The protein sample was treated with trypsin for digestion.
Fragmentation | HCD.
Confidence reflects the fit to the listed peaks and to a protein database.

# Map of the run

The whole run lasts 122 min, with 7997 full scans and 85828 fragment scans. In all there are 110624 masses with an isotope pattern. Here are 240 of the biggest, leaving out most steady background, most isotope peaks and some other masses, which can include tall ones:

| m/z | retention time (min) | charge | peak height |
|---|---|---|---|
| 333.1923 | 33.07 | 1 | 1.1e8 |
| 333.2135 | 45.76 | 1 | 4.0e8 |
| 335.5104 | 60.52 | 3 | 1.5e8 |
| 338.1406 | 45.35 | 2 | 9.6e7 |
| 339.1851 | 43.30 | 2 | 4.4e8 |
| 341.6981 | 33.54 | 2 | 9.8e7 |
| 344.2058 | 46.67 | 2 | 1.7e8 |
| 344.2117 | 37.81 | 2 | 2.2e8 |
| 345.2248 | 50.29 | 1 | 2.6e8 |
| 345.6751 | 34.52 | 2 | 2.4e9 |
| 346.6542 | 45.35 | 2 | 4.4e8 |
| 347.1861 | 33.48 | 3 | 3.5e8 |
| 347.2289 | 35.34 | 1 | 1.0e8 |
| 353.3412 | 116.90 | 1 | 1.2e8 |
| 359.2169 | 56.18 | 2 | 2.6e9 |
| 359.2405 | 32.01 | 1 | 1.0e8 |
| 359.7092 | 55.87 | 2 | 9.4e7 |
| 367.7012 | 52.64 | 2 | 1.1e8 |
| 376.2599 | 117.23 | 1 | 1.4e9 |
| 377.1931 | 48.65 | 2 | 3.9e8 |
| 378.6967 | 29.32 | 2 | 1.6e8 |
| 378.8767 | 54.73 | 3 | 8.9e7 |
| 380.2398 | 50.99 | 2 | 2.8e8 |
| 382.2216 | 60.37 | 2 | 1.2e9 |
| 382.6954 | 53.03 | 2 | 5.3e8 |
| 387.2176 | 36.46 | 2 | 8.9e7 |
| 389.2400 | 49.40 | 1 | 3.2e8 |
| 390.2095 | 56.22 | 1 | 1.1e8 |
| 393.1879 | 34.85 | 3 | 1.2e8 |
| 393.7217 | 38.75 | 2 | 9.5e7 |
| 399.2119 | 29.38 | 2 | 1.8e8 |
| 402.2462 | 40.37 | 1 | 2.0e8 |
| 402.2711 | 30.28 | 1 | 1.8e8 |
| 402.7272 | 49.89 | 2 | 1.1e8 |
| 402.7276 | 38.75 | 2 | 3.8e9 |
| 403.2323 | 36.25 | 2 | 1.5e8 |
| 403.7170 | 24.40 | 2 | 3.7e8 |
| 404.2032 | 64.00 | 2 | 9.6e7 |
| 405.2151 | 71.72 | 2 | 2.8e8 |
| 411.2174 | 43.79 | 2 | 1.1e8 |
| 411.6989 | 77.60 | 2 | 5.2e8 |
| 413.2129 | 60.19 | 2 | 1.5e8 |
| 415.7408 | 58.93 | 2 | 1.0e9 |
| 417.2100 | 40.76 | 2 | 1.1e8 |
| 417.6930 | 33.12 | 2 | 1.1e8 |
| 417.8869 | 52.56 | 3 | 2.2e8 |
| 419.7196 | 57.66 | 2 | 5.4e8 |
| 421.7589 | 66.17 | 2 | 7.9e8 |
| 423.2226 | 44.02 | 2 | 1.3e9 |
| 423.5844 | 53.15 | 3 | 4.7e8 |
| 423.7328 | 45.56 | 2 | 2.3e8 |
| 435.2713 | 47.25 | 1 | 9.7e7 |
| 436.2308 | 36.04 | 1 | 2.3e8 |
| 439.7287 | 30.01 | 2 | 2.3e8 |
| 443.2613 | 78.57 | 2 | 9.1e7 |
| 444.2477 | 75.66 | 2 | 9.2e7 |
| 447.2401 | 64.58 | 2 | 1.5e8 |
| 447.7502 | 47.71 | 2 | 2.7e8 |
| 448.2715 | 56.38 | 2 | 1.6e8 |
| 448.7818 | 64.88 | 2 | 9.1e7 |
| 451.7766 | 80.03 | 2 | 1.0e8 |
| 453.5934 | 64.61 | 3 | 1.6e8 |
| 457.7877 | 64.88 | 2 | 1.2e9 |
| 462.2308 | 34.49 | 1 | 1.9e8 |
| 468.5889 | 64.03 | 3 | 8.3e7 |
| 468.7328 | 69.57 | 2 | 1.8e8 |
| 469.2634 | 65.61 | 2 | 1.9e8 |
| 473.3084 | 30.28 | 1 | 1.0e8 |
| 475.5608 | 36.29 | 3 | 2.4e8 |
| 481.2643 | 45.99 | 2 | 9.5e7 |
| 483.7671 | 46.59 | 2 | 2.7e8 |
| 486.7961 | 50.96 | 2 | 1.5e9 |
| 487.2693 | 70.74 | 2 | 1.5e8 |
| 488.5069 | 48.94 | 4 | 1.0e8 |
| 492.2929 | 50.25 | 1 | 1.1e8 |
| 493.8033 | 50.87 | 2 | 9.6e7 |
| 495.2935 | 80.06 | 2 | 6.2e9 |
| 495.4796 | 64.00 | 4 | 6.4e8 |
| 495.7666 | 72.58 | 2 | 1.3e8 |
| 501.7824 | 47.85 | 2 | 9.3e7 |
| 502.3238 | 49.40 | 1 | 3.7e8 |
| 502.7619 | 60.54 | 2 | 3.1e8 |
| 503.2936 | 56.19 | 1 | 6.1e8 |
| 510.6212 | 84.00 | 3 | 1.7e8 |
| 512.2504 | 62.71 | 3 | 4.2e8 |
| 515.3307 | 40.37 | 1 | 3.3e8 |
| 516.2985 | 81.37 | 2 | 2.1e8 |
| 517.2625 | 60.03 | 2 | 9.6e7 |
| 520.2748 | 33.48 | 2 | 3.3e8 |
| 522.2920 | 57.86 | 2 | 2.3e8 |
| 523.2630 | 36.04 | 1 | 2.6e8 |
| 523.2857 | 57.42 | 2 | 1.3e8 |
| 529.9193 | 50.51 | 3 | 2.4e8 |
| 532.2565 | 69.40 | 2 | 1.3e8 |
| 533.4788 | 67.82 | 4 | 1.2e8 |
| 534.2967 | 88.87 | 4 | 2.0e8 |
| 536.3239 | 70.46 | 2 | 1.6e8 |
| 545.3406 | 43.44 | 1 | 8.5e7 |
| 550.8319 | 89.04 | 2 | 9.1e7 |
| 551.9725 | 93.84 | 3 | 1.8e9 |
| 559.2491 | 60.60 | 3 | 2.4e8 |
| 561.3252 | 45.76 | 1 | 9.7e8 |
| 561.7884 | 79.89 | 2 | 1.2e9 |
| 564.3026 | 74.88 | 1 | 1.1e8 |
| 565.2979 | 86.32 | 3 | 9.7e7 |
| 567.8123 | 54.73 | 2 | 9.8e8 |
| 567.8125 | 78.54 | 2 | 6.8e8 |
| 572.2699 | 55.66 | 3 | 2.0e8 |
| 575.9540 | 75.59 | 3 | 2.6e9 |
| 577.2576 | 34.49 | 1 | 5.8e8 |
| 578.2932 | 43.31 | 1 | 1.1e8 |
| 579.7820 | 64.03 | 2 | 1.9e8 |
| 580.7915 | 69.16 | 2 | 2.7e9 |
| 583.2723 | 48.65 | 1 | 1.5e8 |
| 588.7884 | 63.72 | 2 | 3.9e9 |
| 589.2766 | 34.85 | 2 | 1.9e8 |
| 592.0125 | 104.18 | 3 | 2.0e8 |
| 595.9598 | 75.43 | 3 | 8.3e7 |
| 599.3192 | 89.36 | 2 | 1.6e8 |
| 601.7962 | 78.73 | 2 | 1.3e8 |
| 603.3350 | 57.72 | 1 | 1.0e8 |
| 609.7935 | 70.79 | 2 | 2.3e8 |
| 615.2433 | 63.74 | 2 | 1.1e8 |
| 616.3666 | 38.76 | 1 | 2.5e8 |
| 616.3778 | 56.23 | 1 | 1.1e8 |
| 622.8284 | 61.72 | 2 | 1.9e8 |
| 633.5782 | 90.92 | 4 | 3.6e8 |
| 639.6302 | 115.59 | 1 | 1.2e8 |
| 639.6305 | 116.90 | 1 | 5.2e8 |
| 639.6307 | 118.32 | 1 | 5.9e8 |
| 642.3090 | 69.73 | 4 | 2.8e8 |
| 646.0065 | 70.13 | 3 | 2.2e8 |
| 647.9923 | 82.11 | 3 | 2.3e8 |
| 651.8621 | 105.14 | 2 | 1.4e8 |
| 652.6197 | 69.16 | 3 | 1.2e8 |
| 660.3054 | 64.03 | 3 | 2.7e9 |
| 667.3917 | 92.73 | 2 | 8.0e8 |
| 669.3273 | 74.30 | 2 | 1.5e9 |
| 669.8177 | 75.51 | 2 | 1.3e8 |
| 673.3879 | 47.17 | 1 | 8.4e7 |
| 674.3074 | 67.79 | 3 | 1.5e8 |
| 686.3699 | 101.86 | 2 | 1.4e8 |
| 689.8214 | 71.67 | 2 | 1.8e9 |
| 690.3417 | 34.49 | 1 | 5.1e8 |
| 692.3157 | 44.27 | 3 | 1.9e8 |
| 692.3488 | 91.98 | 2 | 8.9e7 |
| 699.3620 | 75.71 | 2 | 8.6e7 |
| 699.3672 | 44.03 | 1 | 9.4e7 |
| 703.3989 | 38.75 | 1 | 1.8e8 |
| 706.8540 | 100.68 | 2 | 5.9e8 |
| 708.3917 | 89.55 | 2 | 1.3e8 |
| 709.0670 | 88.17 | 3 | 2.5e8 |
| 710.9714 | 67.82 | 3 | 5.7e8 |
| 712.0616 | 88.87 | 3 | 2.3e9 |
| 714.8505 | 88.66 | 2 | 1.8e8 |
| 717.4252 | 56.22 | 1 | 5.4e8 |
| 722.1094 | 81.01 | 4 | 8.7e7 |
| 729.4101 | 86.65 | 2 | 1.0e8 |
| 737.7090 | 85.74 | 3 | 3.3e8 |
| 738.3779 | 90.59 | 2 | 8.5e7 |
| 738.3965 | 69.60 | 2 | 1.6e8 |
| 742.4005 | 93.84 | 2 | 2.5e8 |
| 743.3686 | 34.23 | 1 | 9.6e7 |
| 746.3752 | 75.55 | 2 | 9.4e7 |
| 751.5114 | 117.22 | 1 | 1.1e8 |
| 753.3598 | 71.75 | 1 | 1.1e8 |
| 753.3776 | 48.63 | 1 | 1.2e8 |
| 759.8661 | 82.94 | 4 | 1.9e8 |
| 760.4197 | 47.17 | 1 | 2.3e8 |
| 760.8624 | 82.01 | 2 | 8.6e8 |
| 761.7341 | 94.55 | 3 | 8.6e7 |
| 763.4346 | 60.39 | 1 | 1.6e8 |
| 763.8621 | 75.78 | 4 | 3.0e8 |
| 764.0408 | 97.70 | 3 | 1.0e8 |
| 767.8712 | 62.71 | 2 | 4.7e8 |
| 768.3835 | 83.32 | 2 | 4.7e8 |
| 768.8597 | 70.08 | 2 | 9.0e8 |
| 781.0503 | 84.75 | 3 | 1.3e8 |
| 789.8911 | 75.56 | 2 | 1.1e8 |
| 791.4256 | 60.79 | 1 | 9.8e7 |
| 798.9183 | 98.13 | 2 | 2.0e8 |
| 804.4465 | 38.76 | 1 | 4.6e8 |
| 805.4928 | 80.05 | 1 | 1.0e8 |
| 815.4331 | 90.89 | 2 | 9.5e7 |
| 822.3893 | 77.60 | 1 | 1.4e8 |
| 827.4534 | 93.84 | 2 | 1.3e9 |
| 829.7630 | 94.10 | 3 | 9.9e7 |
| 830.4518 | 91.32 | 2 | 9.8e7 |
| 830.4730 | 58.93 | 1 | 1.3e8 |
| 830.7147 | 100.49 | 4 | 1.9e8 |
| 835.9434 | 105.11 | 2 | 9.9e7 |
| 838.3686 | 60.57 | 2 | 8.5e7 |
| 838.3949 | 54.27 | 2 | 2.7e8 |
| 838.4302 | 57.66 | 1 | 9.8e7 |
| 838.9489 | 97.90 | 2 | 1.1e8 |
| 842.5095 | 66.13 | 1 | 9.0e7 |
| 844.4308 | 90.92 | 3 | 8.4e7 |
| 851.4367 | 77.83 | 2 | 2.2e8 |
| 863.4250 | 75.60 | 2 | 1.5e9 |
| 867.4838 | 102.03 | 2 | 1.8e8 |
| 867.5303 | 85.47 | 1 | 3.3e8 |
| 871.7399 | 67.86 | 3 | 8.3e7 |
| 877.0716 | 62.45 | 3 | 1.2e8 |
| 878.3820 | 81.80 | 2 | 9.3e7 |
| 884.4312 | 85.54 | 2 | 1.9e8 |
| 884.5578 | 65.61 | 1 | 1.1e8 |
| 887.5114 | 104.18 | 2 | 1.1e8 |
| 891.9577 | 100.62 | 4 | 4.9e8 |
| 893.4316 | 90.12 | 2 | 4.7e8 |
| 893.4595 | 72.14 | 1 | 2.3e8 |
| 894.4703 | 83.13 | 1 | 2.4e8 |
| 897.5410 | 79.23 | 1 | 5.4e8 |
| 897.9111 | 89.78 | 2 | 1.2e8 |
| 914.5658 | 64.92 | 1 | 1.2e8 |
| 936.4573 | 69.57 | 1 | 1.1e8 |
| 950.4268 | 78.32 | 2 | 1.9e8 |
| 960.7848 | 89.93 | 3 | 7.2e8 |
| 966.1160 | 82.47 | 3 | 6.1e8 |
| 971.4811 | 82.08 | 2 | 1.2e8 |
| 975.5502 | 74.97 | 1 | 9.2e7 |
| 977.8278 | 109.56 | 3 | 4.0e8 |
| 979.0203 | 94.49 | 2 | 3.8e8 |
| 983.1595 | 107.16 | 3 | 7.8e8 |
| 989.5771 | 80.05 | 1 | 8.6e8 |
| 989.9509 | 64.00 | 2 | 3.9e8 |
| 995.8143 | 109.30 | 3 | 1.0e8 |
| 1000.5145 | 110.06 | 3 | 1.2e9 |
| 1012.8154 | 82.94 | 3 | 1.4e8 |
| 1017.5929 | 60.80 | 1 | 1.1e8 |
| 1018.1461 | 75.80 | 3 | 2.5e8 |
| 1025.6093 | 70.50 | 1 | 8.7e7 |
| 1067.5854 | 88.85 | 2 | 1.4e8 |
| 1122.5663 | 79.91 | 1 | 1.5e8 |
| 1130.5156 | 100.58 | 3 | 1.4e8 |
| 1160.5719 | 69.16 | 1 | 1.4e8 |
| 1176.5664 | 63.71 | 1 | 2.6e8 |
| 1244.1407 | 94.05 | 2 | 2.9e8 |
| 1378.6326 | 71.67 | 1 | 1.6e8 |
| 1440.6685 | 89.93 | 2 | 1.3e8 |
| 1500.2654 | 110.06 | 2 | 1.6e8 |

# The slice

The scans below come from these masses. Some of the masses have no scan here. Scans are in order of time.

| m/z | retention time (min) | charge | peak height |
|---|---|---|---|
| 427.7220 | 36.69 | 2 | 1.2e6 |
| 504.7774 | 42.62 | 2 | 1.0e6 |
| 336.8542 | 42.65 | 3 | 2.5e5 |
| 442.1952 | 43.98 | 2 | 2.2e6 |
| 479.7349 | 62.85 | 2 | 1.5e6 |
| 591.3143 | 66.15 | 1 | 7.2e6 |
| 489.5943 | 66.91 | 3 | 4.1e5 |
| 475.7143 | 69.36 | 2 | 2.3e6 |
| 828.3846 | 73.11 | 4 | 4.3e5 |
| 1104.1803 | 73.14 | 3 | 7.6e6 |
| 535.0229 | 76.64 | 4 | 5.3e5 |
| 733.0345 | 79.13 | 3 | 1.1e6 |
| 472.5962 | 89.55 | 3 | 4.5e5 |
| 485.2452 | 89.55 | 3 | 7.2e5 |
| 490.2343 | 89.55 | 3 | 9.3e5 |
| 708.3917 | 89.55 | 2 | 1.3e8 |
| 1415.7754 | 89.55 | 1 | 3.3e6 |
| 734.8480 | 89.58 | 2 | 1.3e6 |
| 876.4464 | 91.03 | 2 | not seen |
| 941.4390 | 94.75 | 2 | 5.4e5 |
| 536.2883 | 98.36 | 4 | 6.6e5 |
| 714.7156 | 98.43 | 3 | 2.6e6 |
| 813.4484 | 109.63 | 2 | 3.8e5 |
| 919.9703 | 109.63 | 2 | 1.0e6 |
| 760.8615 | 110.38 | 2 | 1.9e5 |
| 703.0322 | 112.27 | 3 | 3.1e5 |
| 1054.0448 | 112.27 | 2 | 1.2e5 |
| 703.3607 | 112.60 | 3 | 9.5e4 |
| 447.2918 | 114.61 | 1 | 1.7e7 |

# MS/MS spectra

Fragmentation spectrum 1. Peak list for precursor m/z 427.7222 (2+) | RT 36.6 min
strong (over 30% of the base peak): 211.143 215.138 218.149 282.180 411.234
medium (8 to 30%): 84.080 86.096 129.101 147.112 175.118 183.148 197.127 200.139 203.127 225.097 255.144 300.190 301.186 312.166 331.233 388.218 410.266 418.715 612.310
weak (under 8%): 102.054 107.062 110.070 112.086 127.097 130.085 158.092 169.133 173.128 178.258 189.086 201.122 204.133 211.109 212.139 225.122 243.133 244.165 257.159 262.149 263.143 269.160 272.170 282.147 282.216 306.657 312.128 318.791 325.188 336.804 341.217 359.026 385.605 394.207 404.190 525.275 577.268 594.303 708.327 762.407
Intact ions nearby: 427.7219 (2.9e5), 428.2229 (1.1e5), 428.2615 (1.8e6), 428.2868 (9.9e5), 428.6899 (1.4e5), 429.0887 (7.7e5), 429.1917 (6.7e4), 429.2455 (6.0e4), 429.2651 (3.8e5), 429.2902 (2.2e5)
Assigned peaks: 84.08 [imm. K-NH3], 86.10 [imm. L/I], 102.05 [a1], 110.07 [imm. H], 129.10 [y1-H2O], 130.09 [y1-NH3], 147.11 [y1], 204.13 [y2], 215.14 [a2], 225.12 [b2-H2O], 243.13 [b2], 263.14 [y5++], 301.19 [y3], 306.66 [y6++], 312.13 [int SHS], 388.22 [y4], 418.72 [p-H2O++], 525.28 [y5], 594.30 [y6-H2O], 612.31 [y6], 708.33 [b7]
First choice: (ac)-SLSHSPGK (confidence 85%)

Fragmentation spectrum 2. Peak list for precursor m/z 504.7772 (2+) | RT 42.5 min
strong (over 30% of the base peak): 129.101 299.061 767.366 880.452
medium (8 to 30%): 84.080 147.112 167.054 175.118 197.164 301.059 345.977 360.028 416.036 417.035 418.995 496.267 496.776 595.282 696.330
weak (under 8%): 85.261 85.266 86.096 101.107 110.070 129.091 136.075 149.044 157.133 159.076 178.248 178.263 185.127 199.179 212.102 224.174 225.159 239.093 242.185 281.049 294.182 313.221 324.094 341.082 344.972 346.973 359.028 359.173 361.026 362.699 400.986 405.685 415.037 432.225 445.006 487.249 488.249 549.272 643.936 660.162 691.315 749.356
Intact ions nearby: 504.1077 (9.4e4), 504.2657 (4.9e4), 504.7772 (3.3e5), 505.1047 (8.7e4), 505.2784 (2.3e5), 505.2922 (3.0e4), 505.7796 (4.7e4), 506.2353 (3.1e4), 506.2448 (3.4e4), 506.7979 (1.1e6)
Assigned peaks: 84.08 [imm. K-NH3], 86.10 [imm. L/I], 101.11 [a1], 136.08 [imm. Y], 175.12 [y1], 224.17 [b2-H2O], 225.16 [b2-NH3], 242.19 [b2], 313.22 [b3], 432.23 [y3], 496.27 [p-NH3++], 595.28 [y4], 696.33 [y5], 749.36 [y6-H2O], 767.37 [y6], 880.45 [y7]
First choice: KIATYQER (confidence 99%)

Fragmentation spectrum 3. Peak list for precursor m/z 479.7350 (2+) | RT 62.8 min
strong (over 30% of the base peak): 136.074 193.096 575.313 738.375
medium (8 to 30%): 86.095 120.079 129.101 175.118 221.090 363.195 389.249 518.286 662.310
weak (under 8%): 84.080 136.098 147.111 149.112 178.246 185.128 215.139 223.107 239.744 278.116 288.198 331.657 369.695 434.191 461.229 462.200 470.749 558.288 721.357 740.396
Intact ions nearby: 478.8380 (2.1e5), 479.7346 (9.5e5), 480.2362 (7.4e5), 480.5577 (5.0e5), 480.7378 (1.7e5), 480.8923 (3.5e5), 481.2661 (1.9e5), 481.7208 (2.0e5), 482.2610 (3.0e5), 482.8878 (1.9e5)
Assigned peaks: 86.10 [imm. L/I], 136.07 [imm. Y], 175.12 [y1], 193.10 [a2], 215.14 [int TI], 221.09 [b2], 288.20 [y2], 369.70 [y6++], 389.25 [y3], 518.29 [y4], 558.29 [y5-NH3], 575.31 [y5], 721.36 [y6-NH3], 738.38 [y6]
First choice: GYYGETIR (confidence 99%)

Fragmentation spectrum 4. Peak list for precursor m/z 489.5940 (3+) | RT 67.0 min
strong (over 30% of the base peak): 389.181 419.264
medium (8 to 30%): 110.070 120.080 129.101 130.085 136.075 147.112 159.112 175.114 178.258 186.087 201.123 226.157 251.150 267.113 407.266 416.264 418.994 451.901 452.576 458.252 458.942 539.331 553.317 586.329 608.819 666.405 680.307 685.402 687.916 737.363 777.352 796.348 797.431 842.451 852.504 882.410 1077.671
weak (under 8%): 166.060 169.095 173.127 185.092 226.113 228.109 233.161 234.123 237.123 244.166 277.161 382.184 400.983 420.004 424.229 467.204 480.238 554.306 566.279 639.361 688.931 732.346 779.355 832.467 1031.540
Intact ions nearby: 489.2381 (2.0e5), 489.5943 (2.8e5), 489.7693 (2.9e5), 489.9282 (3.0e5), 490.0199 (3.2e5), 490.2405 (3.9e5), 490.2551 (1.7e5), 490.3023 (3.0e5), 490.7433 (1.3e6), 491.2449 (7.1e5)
Assigned peaks: 110.07 [imm. H], 120.08 [imm. F], 251.15 [b2], 277.16 [y4++], 416.26 [y3], 451.90 [y11+++], 553.32 [y4], 608.82 [y10++], 666.41 [y5], 797.43 [y6], 1031.54 [y8]
First choice: IHGQSFMLHQIR (confidence 90%)

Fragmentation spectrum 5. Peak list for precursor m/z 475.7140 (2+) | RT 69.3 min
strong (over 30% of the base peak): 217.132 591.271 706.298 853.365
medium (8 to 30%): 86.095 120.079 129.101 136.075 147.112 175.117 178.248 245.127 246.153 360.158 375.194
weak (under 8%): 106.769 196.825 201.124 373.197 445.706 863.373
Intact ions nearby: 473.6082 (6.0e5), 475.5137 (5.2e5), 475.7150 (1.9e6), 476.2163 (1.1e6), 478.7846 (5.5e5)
Assigned peaks: 120.08 [imm. F], 175.12 [y1], 217.13 [a2], 245.13 [b2], 246.15 [y2], 360.16 [b3], 375.19 [y3], 591.27 [y5], 706.30 [y6], 853.37 [y7]
First choice: PFDSEEAR (confidence 99%)

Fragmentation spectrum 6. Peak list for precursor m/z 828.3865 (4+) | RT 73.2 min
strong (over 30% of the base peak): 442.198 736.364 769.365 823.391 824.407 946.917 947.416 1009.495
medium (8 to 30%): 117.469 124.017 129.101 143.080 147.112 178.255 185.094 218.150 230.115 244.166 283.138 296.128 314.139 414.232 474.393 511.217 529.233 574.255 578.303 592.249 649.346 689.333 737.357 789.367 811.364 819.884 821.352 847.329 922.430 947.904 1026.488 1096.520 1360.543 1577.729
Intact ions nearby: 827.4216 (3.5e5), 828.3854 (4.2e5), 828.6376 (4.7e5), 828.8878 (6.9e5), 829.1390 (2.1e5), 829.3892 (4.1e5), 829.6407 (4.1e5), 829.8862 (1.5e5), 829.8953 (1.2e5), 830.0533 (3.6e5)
Assigned peaks: 129.10 [y1-H2O], 143.08 [b2], 147.11 [y1], 230.12 [b3], 283.14 [b4-H2O], 414.23 [b5], 578.30 [y5], 649.35 [y6], 736.36 [y7], 769.37 [y15++], 823.39 [y8], 1009.50 [y10], 1096.52 [y11]
First choice: AASALTESSDNEKDASPVPSEQSSVSSAMSNVK (confidence 90%)

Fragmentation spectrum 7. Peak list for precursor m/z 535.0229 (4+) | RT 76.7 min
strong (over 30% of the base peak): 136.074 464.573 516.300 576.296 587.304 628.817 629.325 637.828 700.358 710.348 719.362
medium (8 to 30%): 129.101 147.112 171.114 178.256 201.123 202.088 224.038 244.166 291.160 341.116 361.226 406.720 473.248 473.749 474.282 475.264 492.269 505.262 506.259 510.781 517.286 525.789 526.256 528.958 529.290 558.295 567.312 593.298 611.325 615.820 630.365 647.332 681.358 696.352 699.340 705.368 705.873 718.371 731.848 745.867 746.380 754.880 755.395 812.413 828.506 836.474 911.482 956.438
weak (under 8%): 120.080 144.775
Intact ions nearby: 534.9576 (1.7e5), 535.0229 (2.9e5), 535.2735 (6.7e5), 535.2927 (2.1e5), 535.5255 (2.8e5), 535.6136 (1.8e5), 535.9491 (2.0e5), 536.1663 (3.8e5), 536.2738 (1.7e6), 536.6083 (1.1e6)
Assigned peaks: 120.08 [imm. F], 129.10 [y1-H2O], 136.07 [imm. Y], 147.11 [y1], 171.11 [int GL], 244.17 [y2], 473.25 [b8++], 473.75 [b8++ 13C], 558.30 [y6], 587.30 [b10++], 628.82 [b11-H2O++], 629.33 [y7], 637.83 [b11++], 700.36 [y8], 710.35 [b12-H2O++], 719.36 [b12++], 745.87 [b13-H2O++], 746.38 [y15-H2O++], 754.88 [b13++]
First choice: GRREEIFGLDTYAAGST(-h2o)SPK (confidence 15%) or GRREEIFGLDTYAAGS(-h2o)TSPK (confidence 10%) or GRREEIFGLDTYAAGSTS(-h2o)PK (confidence 10%)
Too few site-determining ions to place the modification firmly.

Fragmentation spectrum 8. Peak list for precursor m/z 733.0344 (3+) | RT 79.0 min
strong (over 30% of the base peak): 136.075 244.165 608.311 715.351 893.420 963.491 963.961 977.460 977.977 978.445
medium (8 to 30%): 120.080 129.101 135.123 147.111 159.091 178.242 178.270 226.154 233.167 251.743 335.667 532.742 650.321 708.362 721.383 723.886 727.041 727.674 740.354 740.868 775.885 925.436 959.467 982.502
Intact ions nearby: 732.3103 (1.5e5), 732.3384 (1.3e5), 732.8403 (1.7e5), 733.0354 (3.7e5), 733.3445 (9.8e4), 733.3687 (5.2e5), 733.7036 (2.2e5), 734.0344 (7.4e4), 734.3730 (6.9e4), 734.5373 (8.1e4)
Assigned peaks: 120.08 [imm. F], 129.10 [y1-H2O], 136.08 [imm. Y], 147.11 [y1], 226.15 [y2-H2O], 244.17 [y2], 335.67 [b5++], 608.31 [b10++], 650.32 [b11-NH3++], 727.04 [p-H2O+++], 740.35 [b12++], 775.89 [b13++], 893.42 [y17++], 925.44 [b17-NH3++], 977.46 [b18++], 982.50 [y10]
First choice: (ac)-GRREEIFGLDTYAAGSTSPK (confidence 25%)

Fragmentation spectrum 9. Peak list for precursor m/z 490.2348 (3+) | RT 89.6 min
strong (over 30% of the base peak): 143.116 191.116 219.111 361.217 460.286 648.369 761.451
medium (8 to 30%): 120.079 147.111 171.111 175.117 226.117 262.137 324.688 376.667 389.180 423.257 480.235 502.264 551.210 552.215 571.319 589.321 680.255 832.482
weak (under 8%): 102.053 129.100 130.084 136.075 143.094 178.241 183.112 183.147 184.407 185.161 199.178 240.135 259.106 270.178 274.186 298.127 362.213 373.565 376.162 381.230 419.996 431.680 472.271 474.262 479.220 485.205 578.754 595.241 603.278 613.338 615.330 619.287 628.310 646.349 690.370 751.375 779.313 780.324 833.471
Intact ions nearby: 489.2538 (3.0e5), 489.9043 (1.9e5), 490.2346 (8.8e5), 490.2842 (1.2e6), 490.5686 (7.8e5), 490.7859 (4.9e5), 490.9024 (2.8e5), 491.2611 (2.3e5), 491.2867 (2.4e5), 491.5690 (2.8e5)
Assigned peaks: 102.05 [imm. E], 143.12 [a2], 171.11 [b2], 175.12 [y1], 270.18 [b3], 274.19 [y2], 361.22 [y3], 460.29 [y4], 551.21 [b5], 571.32 [y5-H2O], 589.32 [y5], 680.26 [b6], 690.37 [y6], 779.31 [b7]
First choice: GIVLDEVTEVSVR with an iron(III) ion in place of three protons (+52.911 Da); the site is not settled (confidence 90%)

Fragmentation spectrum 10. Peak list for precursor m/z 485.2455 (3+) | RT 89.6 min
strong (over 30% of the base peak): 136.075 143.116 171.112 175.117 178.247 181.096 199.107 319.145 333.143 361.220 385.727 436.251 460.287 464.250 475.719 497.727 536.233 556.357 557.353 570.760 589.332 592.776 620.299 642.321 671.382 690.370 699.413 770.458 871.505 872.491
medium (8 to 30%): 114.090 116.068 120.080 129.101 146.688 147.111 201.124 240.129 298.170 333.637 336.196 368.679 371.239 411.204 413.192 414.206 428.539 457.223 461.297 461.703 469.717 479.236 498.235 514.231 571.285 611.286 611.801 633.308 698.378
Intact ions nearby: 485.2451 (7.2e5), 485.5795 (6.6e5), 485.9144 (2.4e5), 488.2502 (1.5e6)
Compared with scan 9, this peptide measures about 14.97 Da lighter. Shared peaks include that scan's b2, y1, y3, y4, y5 and y6. Moved by the same mass: scan 9's b5 to 536.23.
Assigned peaks: 143.12 [a2], 171.11 [b2], 175.12 [y1], 361.22 [y3], 428.54 [y11+++], 460.29 [y4], 479.24 [p-H2O+++], 536.23 [b5], 589.33 [y5], 592.78 [y10++], 633.31 [y11-H2O++], 642.32 [y11++], 690.37 [y6]
First choice: GIVLDEVTEVSVR + a calcium ion in place of two protons (+37.947 Da) (site open) (confidence 90%)

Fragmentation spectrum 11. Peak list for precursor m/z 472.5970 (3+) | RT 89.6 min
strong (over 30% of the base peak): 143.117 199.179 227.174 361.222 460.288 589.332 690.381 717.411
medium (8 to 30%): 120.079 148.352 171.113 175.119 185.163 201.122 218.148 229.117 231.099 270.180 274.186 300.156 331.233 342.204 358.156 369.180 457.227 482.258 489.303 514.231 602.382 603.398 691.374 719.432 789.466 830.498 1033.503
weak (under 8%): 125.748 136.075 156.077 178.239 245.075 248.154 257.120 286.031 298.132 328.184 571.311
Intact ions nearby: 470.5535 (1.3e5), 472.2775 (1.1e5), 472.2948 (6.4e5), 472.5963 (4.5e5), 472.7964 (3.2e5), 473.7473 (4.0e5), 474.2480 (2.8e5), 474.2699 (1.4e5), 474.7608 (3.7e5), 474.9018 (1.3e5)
Relative to scan 10, this peptide measures about 37.95 Da lighter. The peaks in common include scan 10's b2, y1, y3, y4, y5 and y6.
Assigned peaks: 143.12 [a2], 171.11 [b2], 175.12 [y1], 270.18 [b3], 274.19 [y2], 328.18 [int VLD], 361.22 [y3], 457.23 [int VLDE], 460.29 [y4], 571.31 [y5-H2O], 589.33 [y5], 690.38 [y6], 1033.50 [y9]
First choice: GIVLDEVTEVSVR (confidence 99%)

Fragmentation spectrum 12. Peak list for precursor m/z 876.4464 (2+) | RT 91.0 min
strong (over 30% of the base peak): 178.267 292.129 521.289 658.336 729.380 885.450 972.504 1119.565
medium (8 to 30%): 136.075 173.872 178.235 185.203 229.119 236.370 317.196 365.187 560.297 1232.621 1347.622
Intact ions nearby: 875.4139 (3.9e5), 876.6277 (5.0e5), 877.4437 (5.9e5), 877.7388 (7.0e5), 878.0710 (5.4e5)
Assigned peaks: 136.08 [imm. Y], 229.12 [int LD], 292.13 [b2], 317.20 [y3], 521.29 [y5], 560.30 [y11++], 658.34 [y6], 729.38 [y7], 972.50 [y10], 1119.57 [y11]
First choice: YQLDLFSGVAHGFAAR (confidence 90%)

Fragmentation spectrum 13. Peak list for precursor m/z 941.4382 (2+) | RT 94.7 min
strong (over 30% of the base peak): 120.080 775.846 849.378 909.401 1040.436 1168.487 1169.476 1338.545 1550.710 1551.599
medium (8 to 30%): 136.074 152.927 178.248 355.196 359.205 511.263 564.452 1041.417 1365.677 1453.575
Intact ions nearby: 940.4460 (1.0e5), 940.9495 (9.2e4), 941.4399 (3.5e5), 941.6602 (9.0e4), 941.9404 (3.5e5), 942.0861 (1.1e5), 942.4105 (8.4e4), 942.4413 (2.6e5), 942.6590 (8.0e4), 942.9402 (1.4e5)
Assigned peaks: 120.08 [imm. F], 136.07 [imm. Y], 359.21 [y3], 775.85 [y13++], 849.38 [y14++], 909.40 [y7], 1040.44 [y8], 1168.49 [y9]
First choice: LAFPDGIQMYEEEPSR (confidence 90%)

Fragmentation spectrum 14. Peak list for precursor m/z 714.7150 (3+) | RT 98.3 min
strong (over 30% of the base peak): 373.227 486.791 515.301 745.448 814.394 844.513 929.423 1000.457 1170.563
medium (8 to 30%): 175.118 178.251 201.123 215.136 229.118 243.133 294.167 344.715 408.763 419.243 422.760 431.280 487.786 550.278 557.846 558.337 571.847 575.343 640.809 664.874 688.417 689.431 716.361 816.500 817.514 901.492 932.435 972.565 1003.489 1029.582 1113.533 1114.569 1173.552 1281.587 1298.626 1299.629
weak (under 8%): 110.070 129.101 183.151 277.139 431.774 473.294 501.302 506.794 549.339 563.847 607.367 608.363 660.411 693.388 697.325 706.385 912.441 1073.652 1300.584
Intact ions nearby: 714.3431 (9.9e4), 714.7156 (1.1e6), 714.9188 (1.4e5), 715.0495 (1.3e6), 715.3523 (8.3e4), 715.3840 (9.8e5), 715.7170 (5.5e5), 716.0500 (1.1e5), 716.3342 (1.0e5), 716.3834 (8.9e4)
Assigned peaks: 110.07 [imm. H], 175.12 [y1], 277.14 [b2-NH3], 294.17 [b2], 344.72 [b6++], 373.23 [b7++], 419.24 [y3], 422.76 [b8++], 486.79 [b9++], 506.79 [b10-NH3++], 515.30 [b10++], 550.28 [y4], 571.85 [b11++], 575.34 [b5], 607.37 [b12++], 640.81 [y11-H2O++], 664.87 [b13++], 688.42 [b6], 706.39 [b14-H2O++], 745.45 [b7], 814.39 [y6], 844.51 [b8], 929.42 [y7], 972.57 [b9], 1000.46 [y8], 1029.58 [b10], 1113.53 [y9], 1170.56 [y10], 1281.59 [y11-NH3], 1298.63 [y11], 1299.63 [y11 13C]
First choice: HRPIALGVQGLADTYMMLR (confidence 99%)

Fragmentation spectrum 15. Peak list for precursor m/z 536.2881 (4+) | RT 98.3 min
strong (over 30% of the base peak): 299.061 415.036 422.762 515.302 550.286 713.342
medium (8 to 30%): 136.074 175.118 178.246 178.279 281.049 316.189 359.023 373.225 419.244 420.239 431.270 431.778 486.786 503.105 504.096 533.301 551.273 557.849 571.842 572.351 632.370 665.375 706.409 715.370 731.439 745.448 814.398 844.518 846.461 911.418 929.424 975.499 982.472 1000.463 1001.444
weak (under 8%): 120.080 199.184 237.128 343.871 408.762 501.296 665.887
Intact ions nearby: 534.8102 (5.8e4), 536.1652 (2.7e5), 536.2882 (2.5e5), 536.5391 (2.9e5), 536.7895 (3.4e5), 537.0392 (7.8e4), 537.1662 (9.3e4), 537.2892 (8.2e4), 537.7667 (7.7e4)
Same neutral mass as scan 14, at another charge and at about the same time. Shared peaks include that scan's b10++, b11++, y1, y3, y4, y6, y7 and y8.
Assigned peaks: 136.07 [imm. Y], 175.12 [y1], 343.87 [b10+++], 373.23 [b7++], 419.24 [y3], 422.76 [b8++], 486.79 [b9++], 515.30 [b10++], 550.29 [y4], 571.84 [b11++], 713.34 [y5], 745.45 [b7], 814.40 [y6], 844.52 [b8], 911.42 [y7-H2O], 929.42 [y7], 1000.46 [y8]
First choice: HRPIALGVQGLADTYMMLR (confidence 99%)

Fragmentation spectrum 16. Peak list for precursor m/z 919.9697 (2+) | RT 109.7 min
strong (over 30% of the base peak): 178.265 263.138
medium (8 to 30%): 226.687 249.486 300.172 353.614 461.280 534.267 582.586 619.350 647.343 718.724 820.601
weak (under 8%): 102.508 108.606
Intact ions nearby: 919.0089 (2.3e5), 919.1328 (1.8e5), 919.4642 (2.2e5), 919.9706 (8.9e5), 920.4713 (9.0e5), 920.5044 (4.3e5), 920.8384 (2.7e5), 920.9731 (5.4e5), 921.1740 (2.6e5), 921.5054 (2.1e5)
Assigned peaks: 263.14 [y2], 300.17 [b2], 534.27 [b4], 647.34 [b5]
First choice: LWYAILQAQTETGTPF (confidence 90%)

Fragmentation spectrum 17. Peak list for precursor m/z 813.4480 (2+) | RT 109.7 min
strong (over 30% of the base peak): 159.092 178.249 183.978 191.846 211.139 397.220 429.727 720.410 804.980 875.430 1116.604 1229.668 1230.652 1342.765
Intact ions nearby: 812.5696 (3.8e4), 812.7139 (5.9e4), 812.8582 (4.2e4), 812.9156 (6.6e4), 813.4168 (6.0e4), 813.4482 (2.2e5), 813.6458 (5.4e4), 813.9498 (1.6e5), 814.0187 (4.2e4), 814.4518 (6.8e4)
Assigned peaks: 159.09 [imm. W], 397.22 [b3], 720.41 [y13++], 875.43 [y8], 1116.60 [y10], 1229.67 [y11], 1342.77 [y12]
First choice: WPIIIQNAIDDLSK (confidence 90%)

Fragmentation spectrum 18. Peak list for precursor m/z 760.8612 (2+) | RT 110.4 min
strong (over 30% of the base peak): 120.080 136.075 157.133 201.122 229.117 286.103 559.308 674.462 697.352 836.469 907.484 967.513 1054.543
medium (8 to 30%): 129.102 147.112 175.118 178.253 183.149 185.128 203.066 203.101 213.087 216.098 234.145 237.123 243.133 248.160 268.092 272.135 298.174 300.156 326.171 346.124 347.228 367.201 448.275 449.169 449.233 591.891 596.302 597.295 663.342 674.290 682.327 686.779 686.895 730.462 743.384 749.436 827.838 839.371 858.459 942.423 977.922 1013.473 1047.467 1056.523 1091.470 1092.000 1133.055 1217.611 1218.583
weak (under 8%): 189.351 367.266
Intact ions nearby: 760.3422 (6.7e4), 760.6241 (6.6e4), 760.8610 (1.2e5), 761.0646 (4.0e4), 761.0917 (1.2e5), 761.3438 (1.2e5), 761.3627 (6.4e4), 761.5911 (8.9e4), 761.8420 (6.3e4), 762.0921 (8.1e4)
Assigned peaks: 129.10 [y1-H2O], 136.08 [imm. Y], 147.11 [y1], 203.07 [b2], 248.16 [y2], 286.10 [b3-H2O], 448.28 [y4], 449.17 [b4-H2O], 749.44 [y7], 836.47 [y8], 967.51 [y9], 1054.54 [y10], 1217.61 [y11]
First choice: DSTYSMSSTLSLTK (confidence 99%)

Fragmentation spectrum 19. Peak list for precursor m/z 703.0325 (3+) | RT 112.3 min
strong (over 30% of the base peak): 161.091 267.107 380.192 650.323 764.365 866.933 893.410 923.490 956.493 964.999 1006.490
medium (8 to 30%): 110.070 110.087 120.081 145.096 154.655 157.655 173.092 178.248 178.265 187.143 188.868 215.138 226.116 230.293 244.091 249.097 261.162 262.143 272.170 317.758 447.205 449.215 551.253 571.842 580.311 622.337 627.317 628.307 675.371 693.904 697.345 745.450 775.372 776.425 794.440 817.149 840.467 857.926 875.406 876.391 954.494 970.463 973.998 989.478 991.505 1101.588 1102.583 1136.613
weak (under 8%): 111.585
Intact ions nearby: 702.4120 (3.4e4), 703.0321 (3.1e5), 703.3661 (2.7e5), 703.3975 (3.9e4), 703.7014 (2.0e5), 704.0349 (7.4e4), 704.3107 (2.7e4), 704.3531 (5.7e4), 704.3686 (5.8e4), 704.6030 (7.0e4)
Assigned peaks: 110.07 [imm. H], 120.08 [imm. F], 145.10 [int TA-CO], 161.09 [y2], 173.09 [int TA], 187.14 [int TI-CO], 215.14 [int TI], 244.09 [int NE], 249.10 [b2-H2O], 267.11 [b2], 380.19 [b3], 447.21 [b8++], 551.25 [b5], 650.32 [b6], 764.37 [b7], 857.93 [b15-H2O++], 866.93 [b15++], 875.41 [b8-H2O], 893.41 [b8], 965.00 [b17-H2O++], 974.00 [b17++], 1006.49 [b9], 1101.59 [y10], 1102.58 [y10 13C]
First choice: EHINGVNELFTILHDLTAA (confidence 99%)

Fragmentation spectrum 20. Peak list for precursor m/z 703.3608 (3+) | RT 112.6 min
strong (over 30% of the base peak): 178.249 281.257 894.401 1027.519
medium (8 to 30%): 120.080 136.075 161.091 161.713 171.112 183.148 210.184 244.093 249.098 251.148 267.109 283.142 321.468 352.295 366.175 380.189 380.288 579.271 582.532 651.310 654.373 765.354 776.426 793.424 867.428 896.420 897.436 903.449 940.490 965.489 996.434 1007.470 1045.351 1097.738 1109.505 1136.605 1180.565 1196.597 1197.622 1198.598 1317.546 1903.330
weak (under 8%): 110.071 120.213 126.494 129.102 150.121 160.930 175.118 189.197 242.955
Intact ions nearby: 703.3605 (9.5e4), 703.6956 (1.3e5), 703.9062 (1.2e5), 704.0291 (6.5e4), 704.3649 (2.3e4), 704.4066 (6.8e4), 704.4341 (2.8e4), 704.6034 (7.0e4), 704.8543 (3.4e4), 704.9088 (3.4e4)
Compared with scan 19, this peptide measures about 0.98 Da heavier. Shared peaks include scan 19's b2, b3 and y2. Moved by the same mass, divided by the ion's charge: scan 19's b6 to 651.31, b7 to 765.35, b8 to 894.40, b9 to 1007.47, b15++ to 867.43.
Assigned peaks: 110.07 [imm. H], 120.08 [imm. F], 161.09 [y2], 249.10 [b2-H2O], 267.11 [b2], 366.18 [int HIN(deam)], 380.19 [b3], 651.31 [b6], 765.35 [b7], 867.43 [b15++], 894.40 [b8], 965.49 [b17-H2O++], 1007.47 [b9]
First choice: EHIN(deam)GVNELFTILHDLTAA (confidence 85%)

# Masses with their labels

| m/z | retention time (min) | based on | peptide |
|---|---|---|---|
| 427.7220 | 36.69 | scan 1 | (ac)-SLSHSPGK |
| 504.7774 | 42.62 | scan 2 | KIATYQER |
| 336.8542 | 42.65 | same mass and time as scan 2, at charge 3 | KIATYQER |
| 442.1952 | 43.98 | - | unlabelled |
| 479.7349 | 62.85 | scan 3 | GYYGETIR |
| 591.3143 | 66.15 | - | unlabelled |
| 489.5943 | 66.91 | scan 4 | IHGQSFMLHQIR |
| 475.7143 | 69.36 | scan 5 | PFDSEEAR |
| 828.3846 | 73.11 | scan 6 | AASALTESSDNEKDASPVPSEQSSVSSAMSNVK |
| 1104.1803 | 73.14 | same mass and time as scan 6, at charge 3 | AASALTESSDNEKDASPVPSEQSSVSSAMSNVK |
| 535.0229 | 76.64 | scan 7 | GRREEIFGLDTYAAGST(-h2o)SPK (only a guess) |
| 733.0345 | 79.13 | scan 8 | (ac)-GRREEIFGLDTYAAGSTSPK (only a guess) |
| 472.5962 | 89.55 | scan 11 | GIVLDEVTEVSVR |
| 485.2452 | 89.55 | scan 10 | GIVLDEVTEVSVR with a calcium ion in place of two protons (+37.947 Da); the site is not settled |
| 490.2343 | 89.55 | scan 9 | GIVLDEVTEVSVR, carrying an iron(III) ion in place of three protons (+52.911 Da) at an undetermined site |
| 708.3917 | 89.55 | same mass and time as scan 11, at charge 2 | GIVLDEVTEVSVR |
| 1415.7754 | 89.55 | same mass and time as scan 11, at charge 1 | GIVLDEVTEVSVR |
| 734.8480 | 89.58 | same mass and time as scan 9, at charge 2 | GIVLDEVTEVSVR + an iron(III) ion in place of three protons (+52.911 Da) (site open) |
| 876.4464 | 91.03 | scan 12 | YQLDLFSGVAHGFAAR |
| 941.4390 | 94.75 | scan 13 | LAFPDGIQMYEEEPSR |
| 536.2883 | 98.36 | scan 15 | HRPIALGVQGLADTYMMLR |
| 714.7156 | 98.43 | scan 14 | HRPIALGVQGLADTYMMLR |
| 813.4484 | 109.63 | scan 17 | WPIIIQNAIDDLSK |
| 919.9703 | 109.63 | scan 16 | LWYAILQAQTETGTPF |
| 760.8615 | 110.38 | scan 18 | DSTYSMSSTLSLTK |
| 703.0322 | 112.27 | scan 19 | EHINGVNELFTILHDLTAA |
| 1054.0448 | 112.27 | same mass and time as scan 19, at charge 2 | EHINGVNELFTILHDLTAA |
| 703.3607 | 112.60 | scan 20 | EHIN(deam)GVNELFTILHDLTAA |
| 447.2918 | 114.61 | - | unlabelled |